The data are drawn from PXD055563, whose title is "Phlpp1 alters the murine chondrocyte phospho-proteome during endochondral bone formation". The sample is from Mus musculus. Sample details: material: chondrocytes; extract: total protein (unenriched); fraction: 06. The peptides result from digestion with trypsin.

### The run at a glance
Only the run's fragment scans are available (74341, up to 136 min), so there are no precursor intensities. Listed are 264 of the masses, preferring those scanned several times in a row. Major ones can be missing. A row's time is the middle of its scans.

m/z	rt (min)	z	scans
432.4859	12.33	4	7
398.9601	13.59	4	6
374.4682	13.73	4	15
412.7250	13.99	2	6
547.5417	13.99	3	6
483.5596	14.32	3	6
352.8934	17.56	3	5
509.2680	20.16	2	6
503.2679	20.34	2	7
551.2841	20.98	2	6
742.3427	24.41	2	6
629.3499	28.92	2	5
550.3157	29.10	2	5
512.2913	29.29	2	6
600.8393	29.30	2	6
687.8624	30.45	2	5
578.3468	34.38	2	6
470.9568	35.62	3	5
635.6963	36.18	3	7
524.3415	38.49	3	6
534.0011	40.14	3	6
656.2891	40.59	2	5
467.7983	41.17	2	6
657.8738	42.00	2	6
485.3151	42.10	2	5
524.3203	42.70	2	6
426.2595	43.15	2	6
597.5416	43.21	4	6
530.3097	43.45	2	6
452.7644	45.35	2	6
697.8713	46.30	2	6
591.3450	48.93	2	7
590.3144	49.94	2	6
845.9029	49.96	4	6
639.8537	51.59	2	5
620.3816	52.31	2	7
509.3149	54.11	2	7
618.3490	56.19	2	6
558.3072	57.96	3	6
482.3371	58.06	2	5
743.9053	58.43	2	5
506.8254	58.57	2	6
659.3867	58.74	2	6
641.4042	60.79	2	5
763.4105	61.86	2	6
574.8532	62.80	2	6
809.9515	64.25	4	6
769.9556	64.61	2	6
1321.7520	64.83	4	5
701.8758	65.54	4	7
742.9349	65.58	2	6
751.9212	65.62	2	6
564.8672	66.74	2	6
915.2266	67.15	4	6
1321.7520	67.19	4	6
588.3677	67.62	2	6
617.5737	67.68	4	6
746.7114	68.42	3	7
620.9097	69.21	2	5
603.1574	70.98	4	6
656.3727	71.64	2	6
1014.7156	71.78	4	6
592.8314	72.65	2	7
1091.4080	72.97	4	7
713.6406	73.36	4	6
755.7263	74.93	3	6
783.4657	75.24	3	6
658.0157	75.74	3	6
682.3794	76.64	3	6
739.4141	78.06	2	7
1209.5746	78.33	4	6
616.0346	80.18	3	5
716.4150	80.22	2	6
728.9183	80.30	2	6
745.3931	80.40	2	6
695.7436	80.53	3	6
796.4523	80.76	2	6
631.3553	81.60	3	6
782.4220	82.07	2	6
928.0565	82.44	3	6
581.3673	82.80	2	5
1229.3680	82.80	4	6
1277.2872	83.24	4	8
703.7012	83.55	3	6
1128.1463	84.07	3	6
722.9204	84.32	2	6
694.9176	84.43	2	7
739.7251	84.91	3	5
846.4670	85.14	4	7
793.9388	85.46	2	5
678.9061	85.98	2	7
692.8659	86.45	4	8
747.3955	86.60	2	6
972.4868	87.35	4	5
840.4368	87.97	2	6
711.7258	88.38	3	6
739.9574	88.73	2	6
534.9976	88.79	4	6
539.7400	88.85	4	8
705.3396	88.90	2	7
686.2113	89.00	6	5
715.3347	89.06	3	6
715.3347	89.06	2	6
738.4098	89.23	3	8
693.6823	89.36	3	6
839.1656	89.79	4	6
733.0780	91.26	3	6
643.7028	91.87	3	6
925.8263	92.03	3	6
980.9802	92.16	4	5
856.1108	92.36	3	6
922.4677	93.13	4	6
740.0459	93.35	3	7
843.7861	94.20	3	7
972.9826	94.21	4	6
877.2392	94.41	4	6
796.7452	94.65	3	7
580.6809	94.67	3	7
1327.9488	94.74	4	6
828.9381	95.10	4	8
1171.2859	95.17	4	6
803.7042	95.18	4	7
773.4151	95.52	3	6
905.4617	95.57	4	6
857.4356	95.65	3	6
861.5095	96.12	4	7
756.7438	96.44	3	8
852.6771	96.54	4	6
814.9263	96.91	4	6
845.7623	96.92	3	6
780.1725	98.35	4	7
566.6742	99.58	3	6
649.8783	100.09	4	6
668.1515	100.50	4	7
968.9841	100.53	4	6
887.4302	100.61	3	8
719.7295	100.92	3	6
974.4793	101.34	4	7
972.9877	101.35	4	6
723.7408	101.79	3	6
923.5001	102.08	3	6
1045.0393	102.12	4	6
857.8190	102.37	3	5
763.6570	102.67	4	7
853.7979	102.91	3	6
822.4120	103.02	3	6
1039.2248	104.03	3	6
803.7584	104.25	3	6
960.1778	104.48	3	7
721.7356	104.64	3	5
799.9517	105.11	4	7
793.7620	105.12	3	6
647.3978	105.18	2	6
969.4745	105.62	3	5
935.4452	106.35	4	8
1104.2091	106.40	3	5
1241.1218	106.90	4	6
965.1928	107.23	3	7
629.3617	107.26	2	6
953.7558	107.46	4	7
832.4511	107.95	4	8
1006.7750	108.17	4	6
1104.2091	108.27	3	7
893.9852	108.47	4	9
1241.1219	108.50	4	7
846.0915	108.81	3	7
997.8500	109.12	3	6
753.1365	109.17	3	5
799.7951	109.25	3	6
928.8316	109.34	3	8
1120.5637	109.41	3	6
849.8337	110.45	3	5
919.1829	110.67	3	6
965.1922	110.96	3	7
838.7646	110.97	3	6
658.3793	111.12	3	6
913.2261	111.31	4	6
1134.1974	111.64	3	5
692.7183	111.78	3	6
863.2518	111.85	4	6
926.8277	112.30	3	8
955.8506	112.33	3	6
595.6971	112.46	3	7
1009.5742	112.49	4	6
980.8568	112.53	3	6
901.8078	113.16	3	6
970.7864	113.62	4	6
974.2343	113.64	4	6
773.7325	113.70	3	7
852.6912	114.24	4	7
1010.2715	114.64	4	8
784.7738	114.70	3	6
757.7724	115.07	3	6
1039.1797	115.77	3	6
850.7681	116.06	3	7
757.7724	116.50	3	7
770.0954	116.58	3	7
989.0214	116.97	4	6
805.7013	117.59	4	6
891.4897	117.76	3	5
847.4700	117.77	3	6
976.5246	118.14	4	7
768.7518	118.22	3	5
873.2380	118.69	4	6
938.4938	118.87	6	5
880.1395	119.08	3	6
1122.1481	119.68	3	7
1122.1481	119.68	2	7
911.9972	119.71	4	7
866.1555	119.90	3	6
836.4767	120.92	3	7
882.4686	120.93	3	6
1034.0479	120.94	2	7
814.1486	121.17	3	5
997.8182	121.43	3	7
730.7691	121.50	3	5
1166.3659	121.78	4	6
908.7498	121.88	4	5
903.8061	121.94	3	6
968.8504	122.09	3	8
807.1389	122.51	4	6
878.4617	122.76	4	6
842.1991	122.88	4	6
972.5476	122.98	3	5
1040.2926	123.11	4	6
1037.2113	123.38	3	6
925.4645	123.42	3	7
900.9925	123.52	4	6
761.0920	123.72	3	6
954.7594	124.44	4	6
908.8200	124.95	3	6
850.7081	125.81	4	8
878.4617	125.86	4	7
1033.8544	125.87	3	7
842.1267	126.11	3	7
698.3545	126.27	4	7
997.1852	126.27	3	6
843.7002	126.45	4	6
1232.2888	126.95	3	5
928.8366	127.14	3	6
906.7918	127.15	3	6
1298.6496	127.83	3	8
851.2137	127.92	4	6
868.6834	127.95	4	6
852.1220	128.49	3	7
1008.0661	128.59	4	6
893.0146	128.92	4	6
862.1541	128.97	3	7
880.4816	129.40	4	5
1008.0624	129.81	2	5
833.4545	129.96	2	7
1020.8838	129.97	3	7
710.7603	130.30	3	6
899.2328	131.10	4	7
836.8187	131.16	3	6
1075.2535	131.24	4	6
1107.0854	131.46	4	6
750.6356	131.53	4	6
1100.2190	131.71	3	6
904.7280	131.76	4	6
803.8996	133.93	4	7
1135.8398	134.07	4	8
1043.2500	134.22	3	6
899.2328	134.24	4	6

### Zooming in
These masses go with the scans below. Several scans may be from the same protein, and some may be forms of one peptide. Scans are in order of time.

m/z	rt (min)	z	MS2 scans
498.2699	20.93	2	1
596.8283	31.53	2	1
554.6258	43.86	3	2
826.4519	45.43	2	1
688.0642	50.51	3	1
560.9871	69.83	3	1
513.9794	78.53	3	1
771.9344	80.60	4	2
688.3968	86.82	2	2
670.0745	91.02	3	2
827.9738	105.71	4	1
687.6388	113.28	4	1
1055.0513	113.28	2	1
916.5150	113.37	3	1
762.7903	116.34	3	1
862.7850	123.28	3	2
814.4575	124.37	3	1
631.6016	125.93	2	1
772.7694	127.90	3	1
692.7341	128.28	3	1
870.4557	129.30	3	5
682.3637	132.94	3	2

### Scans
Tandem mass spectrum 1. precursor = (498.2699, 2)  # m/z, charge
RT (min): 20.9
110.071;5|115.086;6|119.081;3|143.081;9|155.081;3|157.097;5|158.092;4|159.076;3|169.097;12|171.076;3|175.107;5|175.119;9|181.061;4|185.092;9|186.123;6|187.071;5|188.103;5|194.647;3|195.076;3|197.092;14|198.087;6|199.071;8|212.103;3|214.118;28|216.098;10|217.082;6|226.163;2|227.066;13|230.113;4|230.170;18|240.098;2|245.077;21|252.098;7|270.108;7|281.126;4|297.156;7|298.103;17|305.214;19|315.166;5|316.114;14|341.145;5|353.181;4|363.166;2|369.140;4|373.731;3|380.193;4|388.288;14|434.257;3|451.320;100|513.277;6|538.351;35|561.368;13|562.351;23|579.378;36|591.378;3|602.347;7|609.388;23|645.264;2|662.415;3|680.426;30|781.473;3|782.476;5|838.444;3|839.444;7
Fragment assignments:
- 451.320: y1 +K[TMTpro]
- 538.351: y2 +S
- 609.388: y3 +A
- 680.426: y4 +A
- 245.077: b2 +ED
- 316.114: b3 +A
- 591.378: y3-18
- 662.415: y4-18
- 227.066: b2-18
- 298.103: b3-18
- 369.140: b4-18
- 217.082: a2
- 115.086: int(AA-28)
- 143.081: int(AA)
- 159.076: int(AS)
- 187.071: int(DA)
- 212.103: int(AAS-18)
- 214.118: int(AAA)
- 230.113: int(AAS)
- 305.214: tag ion
Top candidate: EDAAASK[TMTpro] (0.98)

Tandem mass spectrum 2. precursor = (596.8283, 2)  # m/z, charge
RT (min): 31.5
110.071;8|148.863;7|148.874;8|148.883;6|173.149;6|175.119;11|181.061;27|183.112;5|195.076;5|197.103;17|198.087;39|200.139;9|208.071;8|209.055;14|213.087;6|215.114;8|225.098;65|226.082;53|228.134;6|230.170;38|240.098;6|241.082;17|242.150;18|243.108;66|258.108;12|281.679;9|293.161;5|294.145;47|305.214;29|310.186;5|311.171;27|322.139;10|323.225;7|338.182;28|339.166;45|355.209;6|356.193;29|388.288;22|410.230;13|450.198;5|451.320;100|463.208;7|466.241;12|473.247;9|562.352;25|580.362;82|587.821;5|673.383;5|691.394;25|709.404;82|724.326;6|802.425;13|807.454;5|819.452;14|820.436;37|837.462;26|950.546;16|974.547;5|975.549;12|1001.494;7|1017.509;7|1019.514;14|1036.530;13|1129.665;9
Fragment assignments:
- 451.320: y1 +K[TMTpro]
- 580.362: y2 +E
- 709.404: y3 +E
- 837.462: y4 +Q
- 950.546: y5 +L
- 243.108: b2 +QN
- 356.193: b3 +L
- 562.352: y2-18
- 691.394: y3-18
- 819.452: y4-18
- 820.436: y4-17
- 410.230: y4-18(2+)
- 225.098: b2-18
- 226.082: b2-17
- 338.182: b3-18
- 339.166: b3-17
- 466.241: b4-18
- 724.326: b6-18
- 215.114: a2
- 587.821: prec-18(2+)
- 200.139: int(NL-28)
- 228.134: int(NL)
- 240.098: int(QE-18)
- 242.150: int(LQ)
- 258.108: int(QE)
- 305.214: tag ion
Top candidate: QNLQEEK[TMTpro] (0.99)

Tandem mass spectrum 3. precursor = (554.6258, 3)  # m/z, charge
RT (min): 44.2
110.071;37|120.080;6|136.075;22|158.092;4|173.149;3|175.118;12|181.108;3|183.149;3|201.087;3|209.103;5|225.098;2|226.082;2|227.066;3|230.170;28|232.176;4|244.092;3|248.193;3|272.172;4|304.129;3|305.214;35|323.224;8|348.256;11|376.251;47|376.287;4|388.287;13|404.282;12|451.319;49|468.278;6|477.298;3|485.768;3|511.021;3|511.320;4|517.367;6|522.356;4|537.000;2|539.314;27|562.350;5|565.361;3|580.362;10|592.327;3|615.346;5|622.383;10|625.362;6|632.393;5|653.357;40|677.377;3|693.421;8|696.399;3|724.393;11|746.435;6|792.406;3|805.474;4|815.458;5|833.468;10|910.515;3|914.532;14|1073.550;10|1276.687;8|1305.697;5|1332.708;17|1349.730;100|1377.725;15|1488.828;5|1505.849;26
Fragment assignments:
- 451.319: y1 +K[TMTpro]
- 580.362: y2 +E
- 376.251: b1 +[TMTpro]-A
- 539.314: b2 +Y
- 653.357: b3 +N
- 724.393: b4 +A
- 562.350: y2-18
- 677.377: y3-17
- 792.406: y4-17
- 348.256: a1
- 511.320: a2
- 625.362: a3
- 696.399: a4
- 136.075: imm Y
- 305.214: tag ion
Top candidate: [TMTpro]-AYNAEDNEK[TMTpro] (0.99)

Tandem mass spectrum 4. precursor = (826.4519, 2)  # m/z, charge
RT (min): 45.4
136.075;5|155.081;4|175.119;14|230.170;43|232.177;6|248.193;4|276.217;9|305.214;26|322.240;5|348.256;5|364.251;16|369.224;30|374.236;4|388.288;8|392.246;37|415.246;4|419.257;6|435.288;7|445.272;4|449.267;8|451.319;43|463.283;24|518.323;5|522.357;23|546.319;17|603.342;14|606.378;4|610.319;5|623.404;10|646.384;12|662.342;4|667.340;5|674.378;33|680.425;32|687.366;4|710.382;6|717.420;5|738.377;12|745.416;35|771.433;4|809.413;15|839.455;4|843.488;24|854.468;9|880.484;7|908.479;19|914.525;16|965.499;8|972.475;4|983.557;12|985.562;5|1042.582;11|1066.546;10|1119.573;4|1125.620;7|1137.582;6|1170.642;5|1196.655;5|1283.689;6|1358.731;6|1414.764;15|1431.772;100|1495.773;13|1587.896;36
Fragment assignments:
- 451.319: y1 +K[TMTpro]
- 522.357: y2 +A
- 623.404: y3 +T
- 680.425: y4 +G
- 843.488: y5 +Y
- 914.525: y6 +A
- 985.562: y7 +A
- 1042.582: y8 +G
- 392.246: b1 +[TMTpro]-S
- 463.283: b2 +A
- 610.319: b3 +M[Oxidation]
- 667.340: b4 +G
- 738.377: b5 +A
- 809.413: b6 +A
- 972.475: b7 +Y
- 606.378: y3-17
- 1125.620: y9-64
- 1196.655: y10-64
- 445.272: b2-18
- 546.319: b3-64
- 603.342: b4-64
- 674.378: b5-64
- 745.416: b6-64
- 908.479: b7-64
- 965.499: b8-64
- 1066.546: b9-64
- 1137.582: b10-64
- 364.251: a1
- 435.288: a2
- 710.382: a5
- 136.075: imm Y
- 305.214: tag ion
Top candidate: [TMTpro]-SAM[Oxidation]GAAYGTAK[TMTpro] (0.99)

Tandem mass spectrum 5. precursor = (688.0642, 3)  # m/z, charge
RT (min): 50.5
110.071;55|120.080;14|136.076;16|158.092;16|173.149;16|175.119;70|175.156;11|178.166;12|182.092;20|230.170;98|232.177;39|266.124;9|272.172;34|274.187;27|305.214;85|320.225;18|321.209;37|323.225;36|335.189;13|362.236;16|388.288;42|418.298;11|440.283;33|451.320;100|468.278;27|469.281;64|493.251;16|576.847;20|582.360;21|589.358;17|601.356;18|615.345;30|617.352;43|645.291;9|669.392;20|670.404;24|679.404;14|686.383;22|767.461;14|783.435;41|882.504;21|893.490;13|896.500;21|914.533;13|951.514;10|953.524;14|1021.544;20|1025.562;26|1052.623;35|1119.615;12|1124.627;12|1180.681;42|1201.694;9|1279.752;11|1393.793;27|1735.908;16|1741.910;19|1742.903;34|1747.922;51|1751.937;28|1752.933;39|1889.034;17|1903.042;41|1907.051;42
Fragment assignments:
- 451.320: y1 +K[TMTpro]
- 582.360: y2 +M
- 669.392: y3 +S
- 783.435: y4 +N
- 882.504: y5 +V
- 362.236: b1 +[TMTpro]-G
- 1052.623: b4 +K[TMTpro]EE
- 1180.681: b5 +Q
- 1279.752: b6 +V
- 1393.793: b7 +N
- 305.214: tag ion
Top candidate: [TMTpro]-GK[TMTpro]EEQVNSMK[TMTpro] (0.99)

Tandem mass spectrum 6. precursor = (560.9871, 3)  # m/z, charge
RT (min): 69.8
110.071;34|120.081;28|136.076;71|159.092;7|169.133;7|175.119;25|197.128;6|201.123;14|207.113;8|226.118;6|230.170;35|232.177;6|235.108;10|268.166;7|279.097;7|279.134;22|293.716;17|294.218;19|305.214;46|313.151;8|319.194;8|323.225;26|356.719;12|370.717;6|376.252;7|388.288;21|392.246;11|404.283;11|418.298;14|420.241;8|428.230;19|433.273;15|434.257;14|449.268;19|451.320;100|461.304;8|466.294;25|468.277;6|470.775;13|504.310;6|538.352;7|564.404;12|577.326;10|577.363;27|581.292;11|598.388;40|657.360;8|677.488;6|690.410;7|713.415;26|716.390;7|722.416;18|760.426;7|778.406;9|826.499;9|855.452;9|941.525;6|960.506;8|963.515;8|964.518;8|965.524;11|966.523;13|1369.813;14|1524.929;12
Fragment assignments:
- 451.320: y1 +K[TMTpro]
- 598.388: y2 +F
- 713.415: y3 +D
- 826.499: y4 +L
- 941.525: y5 +D
- 577.363: b3 +SGK[TMTpro]
- 370.717: b4(2+) +Y
- 855.452: b5 +D
- 428.230: b5(2+)
- 722.416: b4-18
- 120.081: imm F
- 136.076: imm Y
- 305.214: tag ion
Top candidate: SGK[TMTpro]YDLDFK[TMTpro] (0.99)

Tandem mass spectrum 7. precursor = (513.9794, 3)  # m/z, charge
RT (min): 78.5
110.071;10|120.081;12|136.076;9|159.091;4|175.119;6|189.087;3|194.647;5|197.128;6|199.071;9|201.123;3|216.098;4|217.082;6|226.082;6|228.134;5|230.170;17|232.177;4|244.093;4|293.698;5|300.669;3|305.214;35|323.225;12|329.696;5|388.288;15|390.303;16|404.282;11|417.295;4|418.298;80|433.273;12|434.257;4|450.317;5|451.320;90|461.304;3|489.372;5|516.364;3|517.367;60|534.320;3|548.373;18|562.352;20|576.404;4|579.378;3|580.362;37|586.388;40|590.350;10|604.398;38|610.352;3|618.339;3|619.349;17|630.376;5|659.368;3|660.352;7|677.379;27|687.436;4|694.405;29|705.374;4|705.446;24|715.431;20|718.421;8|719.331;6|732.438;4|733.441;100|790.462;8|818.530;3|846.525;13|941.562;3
Fragment assignments:
- 451.320: y1 +K[TMTpro]
- 580.362: y2 +E
- 694.405: y3 +N
- 418.298: b1 +[TMTpro]-L
- 517.367: b2 +V
- 604.398: b3 +S
- 733.441: b4 +E
- 846.525: b5 +L
- 562.352: y2-18
- 677.379: y3-17
- 790.462: y4-17
- 586.388: b3-18
- 715.431: b4-18
- 390.303: a1
- 489.372: a2
- 576.404: a3
- 705.446: a4
- 818.530: a5
- 189.087: int(SE-28)
- 199.071: int(SE-18)
- 216.098: int(NE-28)
- 217.082: int(SE)
- 226.082: int(NE-18)
- 228.134: int(LN)
- 244.093: int(NE)
- 305.214: tag ion
Top candidate: [TMTpro]-LVSELNEK[TMTpro] (0.95)

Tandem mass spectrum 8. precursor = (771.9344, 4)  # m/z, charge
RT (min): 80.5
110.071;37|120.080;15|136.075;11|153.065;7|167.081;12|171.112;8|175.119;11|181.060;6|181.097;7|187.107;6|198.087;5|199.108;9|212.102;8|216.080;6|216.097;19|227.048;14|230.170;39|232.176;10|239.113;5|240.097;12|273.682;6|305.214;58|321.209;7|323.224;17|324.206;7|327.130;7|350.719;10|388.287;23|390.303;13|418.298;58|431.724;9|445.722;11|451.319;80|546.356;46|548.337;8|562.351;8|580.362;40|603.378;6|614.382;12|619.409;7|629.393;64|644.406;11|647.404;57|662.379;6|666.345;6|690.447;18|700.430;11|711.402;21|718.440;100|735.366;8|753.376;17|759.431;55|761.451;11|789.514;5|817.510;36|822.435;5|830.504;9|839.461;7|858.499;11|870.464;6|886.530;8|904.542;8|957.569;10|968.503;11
Fragment assignments:
- 451.319: y1 +K[TMTpro]
- 580.362: y2 +E
- 711.402: y3 +M
- 839.461: y4 +Q
- 968.503: y5 +E
- 418.298: b1 +[TMTpro]-L
- 546.356: b2 +Q
- 647.404: b3 +T
- 718.440: b4 +A
- 817.510: b5 +V
- 904.542: b6 +S
- 562.351: y2-18
- 822.435: y4-17
- 629.393: b3-18
- 700.430: b4-18
- 886.530: b6-18
- 390.303: a1
- 619.409: a3
- 690.447: a4
- 789.514: a5
- 171.112: int(AV)
- 187.107: int(VS)
- 198.087: int(SQ-18)
- 212.102: int(PN)
- 216.097: int(SQ)
- 548.337: int(K[TMTpro]D)
- 644.406: int(PNK[TMTpro])
- 662.379: int(NK[TMTpro]D)
- 759.431: int(PNK[TMTpro]D)
- 761.451: int(NK[TMTpro]DV)
- 858.499: int(PNK[TMTpro]DV)
- 957.569: int(PNK[TMTpro]DVV)
- 305.214: tag ion
Top candidate: [TMTpro]-LQTAVSQQPNK[TMTpro]DVVEQMEK[TMTpro] (0.99)

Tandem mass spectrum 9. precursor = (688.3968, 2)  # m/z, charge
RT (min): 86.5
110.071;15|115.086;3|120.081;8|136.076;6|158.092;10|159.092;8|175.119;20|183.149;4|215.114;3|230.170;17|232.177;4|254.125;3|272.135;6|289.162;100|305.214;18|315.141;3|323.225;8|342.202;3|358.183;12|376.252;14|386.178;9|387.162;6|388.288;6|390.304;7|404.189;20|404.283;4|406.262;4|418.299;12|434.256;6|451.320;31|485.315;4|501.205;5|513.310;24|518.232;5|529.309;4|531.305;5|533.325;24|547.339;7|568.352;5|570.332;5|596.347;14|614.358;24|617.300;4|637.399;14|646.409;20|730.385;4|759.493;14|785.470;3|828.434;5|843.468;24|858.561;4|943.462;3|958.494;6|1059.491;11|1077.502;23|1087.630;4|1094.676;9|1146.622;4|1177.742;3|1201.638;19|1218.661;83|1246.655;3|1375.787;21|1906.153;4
Fragment assignments:
- 175.119: y1 +R
- 289.162: y3 +GG
- 404.189: y4 +N[Deamidated]
- 518.232: y5 +N
- 617.300: y6 +V
- 730.385: y7 +L
- 843.468: y8 +I
- 958.494: y9 +D
- 418.299: b1 +[TMTpro]-I
- 533.325: b2 +D
- 646.409: b3 +I
- 759.493: b4 +L
- 858.561: b5 +V
- 1087.630: b7 +NN[Deamidated]
- 158.092: y1-17
- 215.114: y2-17
- 272.135: y3-17
- 386.178: y4-18
- 387.162: y4-17
- 501.205: y5-17
- 390.304: a1
- 1375.787: prec
- 342.202: int(DIL)
- 305.214: tag ion
Top candidate: [TMTpro]-IDILVNN[Deamidated]GGR (0.99)

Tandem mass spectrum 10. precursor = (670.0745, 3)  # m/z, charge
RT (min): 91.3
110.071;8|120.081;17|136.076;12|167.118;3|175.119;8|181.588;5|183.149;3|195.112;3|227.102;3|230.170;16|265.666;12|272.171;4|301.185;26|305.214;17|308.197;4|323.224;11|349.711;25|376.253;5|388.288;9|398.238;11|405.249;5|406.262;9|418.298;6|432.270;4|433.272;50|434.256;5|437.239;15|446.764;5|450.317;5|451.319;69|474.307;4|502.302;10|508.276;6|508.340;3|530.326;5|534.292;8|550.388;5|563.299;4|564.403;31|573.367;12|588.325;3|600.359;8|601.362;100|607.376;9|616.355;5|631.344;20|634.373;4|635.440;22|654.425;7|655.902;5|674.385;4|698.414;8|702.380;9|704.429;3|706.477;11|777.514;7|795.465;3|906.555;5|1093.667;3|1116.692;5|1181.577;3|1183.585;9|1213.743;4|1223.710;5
Fragment assignments:
- 451.319: y1 +K[TMTpro]
- 564.403: y2 +L
- 635.440: y3 +A
- 706.477: y4 +A
- 777.514: y5 +A
- 906.555: y6 +E
- 1116.692: y8 +PL
- 1213.743: y9 +P
- 607.376: y9(2+)
- 655.902: y10(2+) +P
- 704.429: y11(2+) +P
- 433.272: b1 +[TMTpro]-Q
- 530.326: b2 +P
- 601.362: b3 +A
- 698.414: b4 +P
- 795.465: b5 +P
- 573.367: a3
- 167.118: int(PP-28)
- 195.112: int(PP)
- 308.197: int(PPL)
- 405.249: int(PPPL)
- 437.239: int(PPLE)
- 502.302: int(PPPPL)
- 508.276: int(PPLEA)
- 534.292: int(PPPLE)
- 631.344: int(PPPPLE)
- 305.214: tag ion
Top candidate: [TMTpro]-QPAPPPPLEAAALK[TMTpro] (0.99)

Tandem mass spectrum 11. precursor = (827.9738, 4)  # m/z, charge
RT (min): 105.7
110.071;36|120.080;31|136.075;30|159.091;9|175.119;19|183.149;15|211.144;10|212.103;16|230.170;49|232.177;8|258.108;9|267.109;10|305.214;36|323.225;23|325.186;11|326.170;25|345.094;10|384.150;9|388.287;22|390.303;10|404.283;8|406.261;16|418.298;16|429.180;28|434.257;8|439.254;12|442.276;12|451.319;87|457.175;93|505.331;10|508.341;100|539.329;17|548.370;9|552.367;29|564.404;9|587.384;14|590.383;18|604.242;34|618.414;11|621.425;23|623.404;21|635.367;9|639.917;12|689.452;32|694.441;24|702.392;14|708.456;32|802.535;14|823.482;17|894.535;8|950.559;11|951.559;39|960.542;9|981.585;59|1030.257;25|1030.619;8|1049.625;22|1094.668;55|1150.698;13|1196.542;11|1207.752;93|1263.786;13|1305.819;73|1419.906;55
Fragment assignments:
- 451.319: y1 +K[TMTpro]
- 552.367: y2 +T
- 623.404: y3 +A
- 694.441: y4 +A
- 823.482: y5 +E
- 960.542: y6 +H
- 434.257: b1 +[TMTpro]-E
- 981.585: b3 +K[TMTpro]D
- 1094.668: b4 +I
- 1207.752: b5 +L
- 1419.906: b7 +VL
- 539.329: b4-17(2+)
- 406.261: a1
- 326.170: int(PLD)
- 439.254: int(LPLD)
- 110.071: imm H
- 305.214: tag ion
Top candidate: [TMTpro]-EK[TMTpro]DILVLPLDLTDTSSHEAATK[TMTpro] (0.99)

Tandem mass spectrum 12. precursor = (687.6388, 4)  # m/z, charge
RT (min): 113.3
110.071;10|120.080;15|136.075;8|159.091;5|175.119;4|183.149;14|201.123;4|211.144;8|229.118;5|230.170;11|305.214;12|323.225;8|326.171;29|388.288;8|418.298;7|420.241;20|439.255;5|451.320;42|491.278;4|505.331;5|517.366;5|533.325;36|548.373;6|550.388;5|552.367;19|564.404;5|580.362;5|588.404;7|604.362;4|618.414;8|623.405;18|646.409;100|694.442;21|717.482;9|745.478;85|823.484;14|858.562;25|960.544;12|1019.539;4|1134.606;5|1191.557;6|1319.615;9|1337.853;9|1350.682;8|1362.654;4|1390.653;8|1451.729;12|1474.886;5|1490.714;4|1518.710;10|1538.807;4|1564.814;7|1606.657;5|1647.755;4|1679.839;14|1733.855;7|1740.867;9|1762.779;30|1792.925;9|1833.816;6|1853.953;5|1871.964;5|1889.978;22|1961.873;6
Relative to scan 11, the neutral mass is about 561.34 Da lighter. Recurring here: scan 11's y1, y2, y3, y4, y5 and y6. Shifted by that mass: that scan's b3 to 420.241 (b1 here), b4 to 533.325 (b2 here), b5 to 646.409 (b3 here), b7 to 858.562 (b5 here).
Fragment assignments:
- 451.320: y1 +K[TMTpro]
- 552.367: y2 +T
- 623.405: y3 +A
- 694.442: y4 +A
- 823.484: y5 +E
- 960.544: y6 +H
- 1134.606: y8 +SS
- 1350.682: y10 +DT
- 1451.729: y11 +T
- 1564.814: y12 +L
- 1679.839: y13 +D
- 1792.925: y14 +L
- 1889.978: y15 +P
- 420.241: b1 +[TMTpro]-D
- 533.325: b2 +I
- 646.409: b3 +L
- 745.478: b4 +V
- 858.562: b5 +L
- 1871.964: y15-18
- 505.331: a2
- 618.414: a3
- 717.482: a4
- 183.149: int(LP-28)
- 201.123: int(LD-28)
- 211.144: int(LP)
- 229.118: int(LD)
- 326.171: int(PLD)
- 439.255: int(LPLD)
- 110.071: imm H
- 305.214: tag ion
Top candidate: [TMTpro]-DILVLPLDLTDTSSHEAATK[TMTpro] (0.99)

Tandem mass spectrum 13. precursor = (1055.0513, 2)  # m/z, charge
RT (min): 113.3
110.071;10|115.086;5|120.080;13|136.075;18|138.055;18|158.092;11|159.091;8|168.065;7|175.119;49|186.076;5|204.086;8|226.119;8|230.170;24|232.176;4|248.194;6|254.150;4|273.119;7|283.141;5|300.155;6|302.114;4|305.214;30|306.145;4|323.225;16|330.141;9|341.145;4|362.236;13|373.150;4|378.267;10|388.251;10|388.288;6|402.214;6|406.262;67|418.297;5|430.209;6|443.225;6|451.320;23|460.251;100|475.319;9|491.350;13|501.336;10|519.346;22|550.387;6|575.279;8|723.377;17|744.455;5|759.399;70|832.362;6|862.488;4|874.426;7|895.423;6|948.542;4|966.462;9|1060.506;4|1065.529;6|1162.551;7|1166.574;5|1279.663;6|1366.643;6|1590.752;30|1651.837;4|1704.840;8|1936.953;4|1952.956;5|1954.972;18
Fragment assignments:
- 175.119: y1 +R
- 460.251: y4 +LGD
- 575.279: y5 +D
- 759.399: y7 +AL
- 874.426: y8 +D
- 1060.506: y9 +W
- 1590.752: y14
- 406.262: b1 +[TMTpro]-T
- 519.346: b2 +L
- 744.455: b4 +PQ
- 948.542: b6 +GF
- 158.092: y1-17
- 273.119: y2-17
- 330.141: y3-17
- 443.225: y4-17
- 501.336: b2-18
- 378.267: a1
- 491.350: a2
- 226.119: int(PQ)
- 283.141: int(PQG)
- 300.155: int(DAL)
- 302.114: int(WD)
- 306.145: int(GFT)
- 373.150: int(WDA)
- 430.209: int(PQGF)
- 120.080: imm F
- 159.091: imm W
- 305.214: tag ion
Top candidate: [TMTpro]-TLPQGFTWDALDLGDR (0.99)

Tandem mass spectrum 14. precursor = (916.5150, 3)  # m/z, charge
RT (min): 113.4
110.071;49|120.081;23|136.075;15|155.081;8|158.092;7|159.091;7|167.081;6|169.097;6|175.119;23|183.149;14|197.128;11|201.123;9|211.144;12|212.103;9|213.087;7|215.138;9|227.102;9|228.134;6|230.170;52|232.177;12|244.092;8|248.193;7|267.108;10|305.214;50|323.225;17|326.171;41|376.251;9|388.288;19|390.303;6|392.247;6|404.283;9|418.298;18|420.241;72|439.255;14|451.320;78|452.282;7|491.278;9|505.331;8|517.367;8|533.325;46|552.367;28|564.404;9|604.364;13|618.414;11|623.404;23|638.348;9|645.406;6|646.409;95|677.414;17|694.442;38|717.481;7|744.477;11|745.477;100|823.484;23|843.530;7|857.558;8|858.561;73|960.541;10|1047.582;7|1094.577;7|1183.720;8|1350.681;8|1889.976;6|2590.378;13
The same neutral mass as scan 12, in a different charge state and at about the same time. The peaks in common include scan 12's y1, y2, y3, y4, y5, y6, y10 and y15.
Fragment assignments:
- 451.320: y1 +K[TMTpro]
- 552.367: y2 +T
- 623.404: y3 +A
- 694.442: y4 +A
- 823.484: y5 +E
- 960.541: y6 +H
- 1047.582: y7 +S
- 1350.681: y10 +DTS
- 1889.976: y15
- 420.241: b1 +[TMTpro]-D
- 533.325: b2 +I
- 646.409: b3 +L
- 745.477: b4 +V
- 858.561: b5 +L
- 1183.720: b8 +PLD
- 677.414: y4-17
- 392.247: a1
- 505.331: a2
- 618.414: a3
- 717.481: a4
- 183.149: int(LP-28)
- 197.128: int(LT-18)
- 211.144: int(LP)
- 215.138: int(LT)
- 267.108: int(HE)
- 326.171: int(PLD)
- 439.255: int(LPLD)
- 110.071: imm H
- 305.214: tag ion
Top candidate: [TMTpro]-DILVLPLDLTDTSSHEAATK[TMTpro] (0.99)

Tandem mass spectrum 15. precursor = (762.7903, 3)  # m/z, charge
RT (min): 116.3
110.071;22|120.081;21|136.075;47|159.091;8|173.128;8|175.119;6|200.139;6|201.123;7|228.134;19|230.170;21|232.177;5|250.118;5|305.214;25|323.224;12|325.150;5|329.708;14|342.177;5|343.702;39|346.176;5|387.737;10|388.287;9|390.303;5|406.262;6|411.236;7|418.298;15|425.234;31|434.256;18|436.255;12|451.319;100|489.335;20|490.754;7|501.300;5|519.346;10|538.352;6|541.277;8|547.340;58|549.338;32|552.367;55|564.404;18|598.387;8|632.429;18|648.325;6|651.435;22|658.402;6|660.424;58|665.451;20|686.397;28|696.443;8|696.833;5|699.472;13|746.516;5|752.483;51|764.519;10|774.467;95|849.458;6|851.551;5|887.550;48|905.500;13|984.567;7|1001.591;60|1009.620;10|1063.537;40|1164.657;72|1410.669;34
Fragment assignments:
- 451.319: y1 +K[TMTpro]
- 552.367: y2 +T
- 665.451: y3 +L
- 752.483: y4 +S
- 851.551: y5 +V
- 1009.620: y7 +GT
- 434.256: b1 +[TMTpro]-E
- 547.340: b2 +L
- 660.424: b3 +I
- 774.467: b4 +N
- 887.550: b5 +L
- 1001.591: b6 +N
- 1164.657: b7 +Y
- 984.567: b6-17
- 406.262: a1
- 519.346: a2
- 632.429: a3
- 173.128: int(TV-28)
- 200.139: int(IN-28)
- 201.123: int(TV)
- 228.134: int(IN)
- 342.177: int(NLN)
- 136.075: imm Y
- 305.214: tag ion
Top candidate: [TMTpro]-ELINLNYIGTVSLTK[TMTpro] (0.99)

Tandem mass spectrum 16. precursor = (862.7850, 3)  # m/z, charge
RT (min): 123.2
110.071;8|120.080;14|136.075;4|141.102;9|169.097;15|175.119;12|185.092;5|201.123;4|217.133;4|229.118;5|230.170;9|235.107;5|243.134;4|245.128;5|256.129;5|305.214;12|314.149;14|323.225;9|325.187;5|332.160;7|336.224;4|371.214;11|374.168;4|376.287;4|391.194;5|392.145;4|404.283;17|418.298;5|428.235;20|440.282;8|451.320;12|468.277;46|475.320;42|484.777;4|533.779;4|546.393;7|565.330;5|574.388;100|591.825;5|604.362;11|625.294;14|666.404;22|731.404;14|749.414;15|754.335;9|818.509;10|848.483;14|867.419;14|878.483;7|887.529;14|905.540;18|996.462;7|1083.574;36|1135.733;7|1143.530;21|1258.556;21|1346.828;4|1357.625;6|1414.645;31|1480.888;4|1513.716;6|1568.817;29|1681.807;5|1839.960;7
Fragment assignments:
- 175.119: y1 +R
- 391.194: y3 +SE
- 625.294: y5 +SF
- 754.335: y6 +E
- 867.419: y7 +L
- 996.462: y8 +E
- 1143.530: y9 +F
- 1258.556: y10 +D
- 1357.625: y11 +V
- 1414.645: y12 +G
- 1513.716: y13 +V
- 1681.807: y15 +PA
- 404.283: b1 +[TMTpro]-V
- 475.320: b2 +A
- 574.388: b3 +V
- 818.509: b5 +PF
- 905.540: b6 +S
- 374.168: y3-17
- 887.529: b6-18
- 376.287: a1
- 546.393: a3
- 141.102: int(PA-28)
- 169.097: int(PA)
- 185.092: int(SP)
- 217.133: int(PF-28)
- 235.107: int(FS)
- 243.134: int(EL)
- 245.128: int(PF)
- 256.129: int(SPA)
- 314.149: int(PFS-18)
- 325.187: int(PAVG)
- 332.160: int(PFS)
- 392.145: int(DFE)
- 120.080: imm F
- 305.214: tag ion
Top candidate: [TMTpro]-VAVPFSPAVGVDFELESFSER (0.99)

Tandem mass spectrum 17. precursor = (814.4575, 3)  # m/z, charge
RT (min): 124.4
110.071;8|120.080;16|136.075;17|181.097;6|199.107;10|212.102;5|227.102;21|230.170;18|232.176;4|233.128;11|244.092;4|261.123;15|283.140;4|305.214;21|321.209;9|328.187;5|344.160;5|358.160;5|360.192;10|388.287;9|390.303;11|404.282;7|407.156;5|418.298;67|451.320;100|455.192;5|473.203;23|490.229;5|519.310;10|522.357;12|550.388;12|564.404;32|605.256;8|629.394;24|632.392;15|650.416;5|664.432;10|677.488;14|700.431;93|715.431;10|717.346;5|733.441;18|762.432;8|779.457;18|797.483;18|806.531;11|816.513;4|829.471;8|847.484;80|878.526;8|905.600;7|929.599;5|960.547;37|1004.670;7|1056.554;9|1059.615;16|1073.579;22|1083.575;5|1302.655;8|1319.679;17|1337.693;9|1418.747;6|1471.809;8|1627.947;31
Fragment assignments:
- 451.320: y1 +K[TMTpro]
- 550.388: y2 +V
- 664.432: y3 +N
- 779.457: y4 +D
- 878.526: y5 +V
- 418.298: b1 +[TMTpro]-I
- 629.394: b3 +PN
- 700.431: b4 +A
- 797.483: b5 +P
- 960.547: b6 +Y
- 1059.615: b7 +V
- 762.432: y4-17
- 390.303: a1
- 212.102: int(PN)
- 233.128: int(PY-28)
- 261.123: int(PY)
- 283.140: int(PNA)
- 358.160: int(LED)
- 360.192: int(PYV)
- 717.346: int(PYVLED)
- 120.080: imm F
- 136.075: imm Y
- 305.214: tag ion
Top candidate: [TMTpro]-IPNAPYVLEDFVDNVK[TMTpro] (0.99)
Further peaks fit a co-eluting peptide: [TMTpro]-VDLTNPEYTVVVEIIK[TMTpro]/3 at m/z 814.14, with b2 519.310, y2 564.404, b3 632.392, y3 677.488, b4 733.441, y4 806.531, b5 847.484, y5 905.600, y6 1004.670, b7 1073.579, b9 1337.693

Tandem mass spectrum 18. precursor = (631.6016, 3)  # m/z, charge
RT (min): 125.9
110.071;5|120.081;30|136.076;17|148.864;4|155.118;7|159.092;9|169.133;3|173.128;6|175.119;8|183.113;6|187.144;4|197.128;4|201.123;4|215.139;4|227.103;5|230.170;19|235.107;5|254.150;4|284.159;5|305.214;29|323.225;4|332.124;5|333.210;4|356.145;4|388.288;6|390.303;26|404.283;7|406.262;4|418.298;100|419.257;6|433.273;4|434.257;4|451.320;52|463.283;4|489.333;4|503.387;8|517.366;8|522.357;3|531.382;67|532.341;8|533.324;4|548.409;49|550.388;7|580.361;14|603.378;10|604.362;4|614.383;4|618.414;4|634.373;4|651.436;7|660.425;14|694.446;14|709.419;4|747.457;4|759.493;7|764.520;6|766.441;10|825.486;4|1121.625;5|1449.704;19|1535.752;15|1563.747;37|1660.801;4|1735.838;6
Fragment assignments: none
Top candidate: unassigned

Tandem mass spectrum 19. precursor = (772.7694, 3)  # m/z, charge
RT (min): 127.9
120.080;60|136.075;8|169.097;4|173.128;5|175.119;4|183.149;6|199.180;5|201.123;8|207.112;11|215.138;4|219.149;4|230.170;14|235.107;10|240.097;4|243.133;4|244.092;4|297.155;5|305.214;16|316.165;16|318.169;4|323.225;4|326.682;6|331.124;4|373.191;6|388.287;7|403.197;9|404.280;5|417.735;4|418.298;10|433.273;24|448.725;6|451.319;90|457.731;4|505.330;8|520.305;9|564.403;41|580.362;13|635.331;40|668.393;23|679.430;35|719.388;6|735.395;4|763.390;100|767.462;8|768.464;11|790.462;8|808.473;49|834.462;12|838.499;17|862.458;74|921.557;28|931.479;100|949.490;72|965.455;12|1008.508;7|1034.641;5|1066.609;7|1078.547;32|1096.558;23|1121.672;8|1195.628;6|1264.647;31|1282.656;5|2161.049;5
Fragment assignments:
- 451.319: y1 +K[TMTpro]
- 564.403: y2 +L
- 679.430: y3 +D
- 808.473: y4 +E
- 921.557: y5 +I
- 1034.641: y6 +L
- 1121.672: y7 +S
- 433.273: b1 +[TMTpro]-Q
- 520.305: b2 +S
- 635.331: b3 +D
- 763.390: b4 +Q
- 862.458: b5 +V
- 949.490: b6 +S
- 1096.558: b7 +F
- 1195.628: b8 +V
- 1282.656: b9 +S
- 790.462: y4-18
- 931.479: b6-18
- 1078.547: b7-18
- 1264.647: b9-18
- 735.395: a4
- 834.462: a5
- 173.128: int(SL-28)
- 201.123: int(SL)
- 207.112: int(SF-28)
- 215.138: int(IE-28)
- 235.107: int(SF)
- 243.133: int(IE)
- 244.092: int(DQ)
- 331.124: int(SDQ)
- 120.080: imm F
- 305.214: tag ion
Top candidate: [TMTpro]-QSDQVSFVSLIEDLK[TMTpro] (0.99)

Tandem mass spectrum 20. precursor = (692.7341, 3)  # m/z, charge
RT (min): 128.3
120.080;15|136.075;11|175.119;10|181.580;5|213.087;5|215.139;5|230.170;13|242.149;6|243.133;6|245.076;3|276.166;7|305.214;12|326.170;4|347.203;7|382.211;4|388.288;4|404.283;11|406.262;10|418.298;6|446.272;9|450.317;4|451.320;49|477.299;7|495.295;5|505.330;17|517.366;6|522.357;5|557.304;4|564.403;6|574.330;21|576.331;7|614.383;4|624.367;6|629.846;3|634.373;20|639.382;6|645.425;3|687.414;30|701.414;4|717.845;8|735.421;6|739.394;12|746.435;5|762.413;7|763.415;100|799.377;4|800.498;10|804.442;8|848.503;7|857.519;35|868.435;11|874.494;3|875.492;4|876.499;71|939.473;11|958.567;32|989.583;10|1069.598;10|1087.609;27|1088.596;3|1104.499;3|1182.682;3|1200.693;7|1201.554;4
Fragment assignments:
- 175.119: y1 +R
- 276.166: y2 +T
- 347.203: y3 +A
- 446.272: y4 +V
- 574.330: y5 +Q
- 687.414: y6 +I
- 800.498: y7 +L
- 857.519: y8 +G
- 958.567: y9 +T
- 1087.609: y10 +E
- 1200.693: y11 +L
- 406.262: b1 +[TMTpro]-T
- 505.330: b2 +V
- 634.373: b3 +E
- 763.415: b4 +E
- 876.499: b5 +L
- 989.583: b6 +L
- 557.304: y5-17
- 1069.598: y10-18
- 1182.682: y11-18
- 735.421: a4
- 848.503: a5
- 215.139: int(EL-28)
- 242.149: int(IQ)
- 243.133: int(EL)
- 305.214: tag ion
Top candidate: [TMTpro]-TVEELLETGLIQVATR (0.99)

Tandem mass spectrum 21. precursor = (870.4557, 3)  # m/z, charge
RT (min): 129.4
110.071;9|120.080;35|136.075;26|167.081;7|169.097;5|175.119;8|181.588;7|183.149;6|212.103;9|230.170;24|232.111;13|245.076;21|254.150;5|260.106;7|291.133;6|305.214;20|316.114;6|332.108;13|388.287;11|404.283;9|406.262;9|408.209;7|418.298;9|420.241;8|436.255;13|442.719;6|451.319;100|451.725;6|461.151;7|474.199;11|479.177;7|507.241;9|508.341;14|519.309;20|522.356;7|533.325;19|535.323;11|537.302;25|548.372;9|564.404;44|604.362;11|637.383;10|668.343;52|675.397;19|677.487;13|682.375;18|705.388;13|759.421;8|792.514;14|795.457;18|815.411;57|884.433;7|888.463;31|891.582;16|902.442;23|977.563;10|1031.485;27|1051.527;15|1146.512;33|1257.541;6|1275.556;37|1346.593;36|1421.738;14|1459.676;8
Fragment assignments:
- 451.319: y1 +K[TMTpro]
- 564.404: y2 +L
- 677.487: y3 +L
- 792.514: y4 +D
- 891.582: y5 +V
- 406.262: b1 +[TMTpro]-T
- 537.302: b2 +M
- 668.343: b3 +M
- 815.411: b4 +F
- 902.442: b5 +S
- 1031.485: b6 +E
- 1146.512: b7 +D
- 1275.556: b8 +E
- 1346.593: b9 +A
- 1459.676: b10 +L
- 884.433: b5-18
- 1257.541: b8-18
- 232.111: int(C[Carbamidomethyl]V-28)
- 245.076: int(ED)
- 260.106: int(C[Carbamidomethyl]V)
- 316.114: int(DEA)
- 332.108: int(SED)
- 461.151: int(SEDE)
- 474.199: int(EALC[Carbamidomethyl])
- 479.177: int(FSED)
- 120.080: imm F
- 305.214: tag ion
Top candidate: [TMTpro]-TMMFSEDEALC[Carbamidomethyl]VVDLLK[TMTpro] (0.99)

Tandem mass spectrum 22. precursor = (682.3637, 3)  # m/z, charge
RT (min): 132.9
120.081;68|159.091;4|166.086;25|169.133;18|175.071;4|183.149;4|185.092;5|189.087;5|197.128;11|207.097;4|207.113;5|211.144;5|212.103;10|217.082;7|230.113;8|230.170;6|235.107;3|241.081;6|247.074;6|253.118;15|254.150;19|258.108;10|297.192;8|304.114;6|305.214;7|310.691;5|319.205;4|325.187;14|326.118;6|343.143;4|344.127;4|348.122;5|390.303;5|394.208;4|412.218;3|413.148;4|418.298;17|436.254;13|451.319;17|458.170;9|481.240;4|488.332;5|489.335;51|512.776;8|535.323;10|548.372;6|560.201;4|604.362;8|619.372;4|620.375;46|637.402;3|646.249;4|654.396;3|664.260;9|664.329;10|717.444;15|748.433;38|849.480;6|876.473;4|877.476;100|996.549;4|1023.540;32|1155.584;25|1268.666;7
Fragment assignments:
- 166.086: y1 +F
- 253.118: y2 +S
- 664.329: y7
- 418.298: b1 +[TMTpro]-L
- 489.335: b2 +A
- 620.375: b3 +M
- 748.433: b4 +Q
- 877.476: b5 +E
- 1155.584: b7 +FM
- 1268.666: b8 +I
- 235.107: y2-18
- 390.303: a1
- 849.480: a5
- 169.133: int(PV-28)
- 175.071: int(SS)
- 183.149: int(LP-28)
- 197.128: int(PV)
- 211.144: int(LP)
- 230.113: int(QE-28)
- 254.150: int(PVG)
- 258.108: int(QE)
- 325.187: int(PVGA)
- 412.218: int(PVGAS)
- 120.081: imm F
- 305.214: tag ion
Top candidate: [TMTpro]-LAMQEFMILPVGASSF (0.99)

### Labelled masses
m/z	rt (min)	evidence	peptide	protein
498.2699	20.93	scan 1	EDAAASK[TMTpro]	Ktn1
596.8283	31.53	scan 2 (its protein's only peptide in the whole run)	QNLQEEK[TMTpro]	Faf2 (rests on one peptide)
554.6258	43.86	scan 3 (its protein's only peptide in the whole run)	[TMTpro]-AYNAEDNEK[TMTpro]	Czib (rests on one peptide)
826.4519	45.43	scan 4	[TMTpro]-SAM[Oxidation]GAAYGTAK[TMTpro]	Atp6v0c
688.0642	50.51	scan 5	[TMTpro]-GK[TMTpro]EEQVNSMK[TMTpro]	Ktn1
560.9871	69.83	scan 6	SGK[TMTpro]YDLDFK[TMTpro]	Eno1
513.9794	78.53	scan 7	[TMTpro]-LVSELNEK[TMTpro]	Ktn1
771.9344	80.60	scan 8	[TMTpro]-LQTAVSQQPNK[TMTpro]DVVEQMEK[TMTpro]	Ktn1
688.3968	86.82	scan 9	[TMTpro]-IDILVNN[Deamidated]GGR	Dhrs7
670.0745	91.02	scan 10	[TMTpro]-QPAPPPPLEAAALK[TMTpro]	Ktn1
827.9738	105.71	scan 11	[TMTpro]-EK[TMTpro]DILVLPLDLTDTSSHEAATK[TMTpro]	Dhrs7
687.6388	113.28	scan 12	[TMTpro]-DILVLPLDLTDTSSHEAATK[TMTpro]	Dhrs7
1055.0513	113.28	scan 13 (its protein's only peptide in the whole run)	[TMTpro]-TLPQGFTWDALDLGDR	Nmt1 (rests on one peptide)
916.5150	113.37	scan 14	[TMTpro]-DILVLPLDLTDTSSHEAATK[TMTpro]	Dhrs7
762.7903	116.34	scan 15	[TMTpro]-ELINLNYIGTVSLTK[TMTpro]	Dhrs7
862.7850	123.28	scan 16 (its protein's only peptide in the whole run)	[TMTpro]-VAVPFSPAVGVDFELESFSER	Cpe (rests on one peptide)
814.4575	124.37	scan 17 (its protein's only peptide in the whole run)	[TMTpro]-IPNAPYVLEDFVDNVK[TMTpro]	Ap4b1 (rests on one peptide)
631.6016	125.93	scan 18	unknown	-
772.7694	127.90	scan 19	[TMTpro]-QSDQVSFVSLIEDLK[TMTpro]	Ktn1
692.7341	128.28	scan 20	[TMTpro]-TVEELLETGLIQVATR	Ktn1
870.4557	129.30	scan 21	[TMTpro]-TMMFSEDEALC[Carbamidomethyl]VVDLLK[TMTpro]	Ktn1
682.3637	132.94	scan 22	[TMTpro]-LAMQEFMILPVGASSF	Eno1 (or a close relative)

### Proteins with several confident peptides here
- Scans 1, 5, 7, 8, 10, 19, 20 and 21: 8 peptides of Kinectin (Ktn1, Q61595). These scans cover residues 151-164, 296-312, 349-355, 461-468, 720-738, 749-764, 789-803 and 874-883 of its 1327 residues.
- Scans 6 and 22: 2 peptides of Alpha-enolase (Eno1, P17182). These scans cover residues 163-178 and 254-262 of its 434 residues. 1 of the peptides could also come from a close relative.
- Scans 9, 11, 12, 14 and 15: 4 peptides of Dehydrogenase/reductase SDR family member 7 (Dhrs7, Q9CXR1). These scans cover residues 102-123, 132-141 and 157-171 of its 338 residues.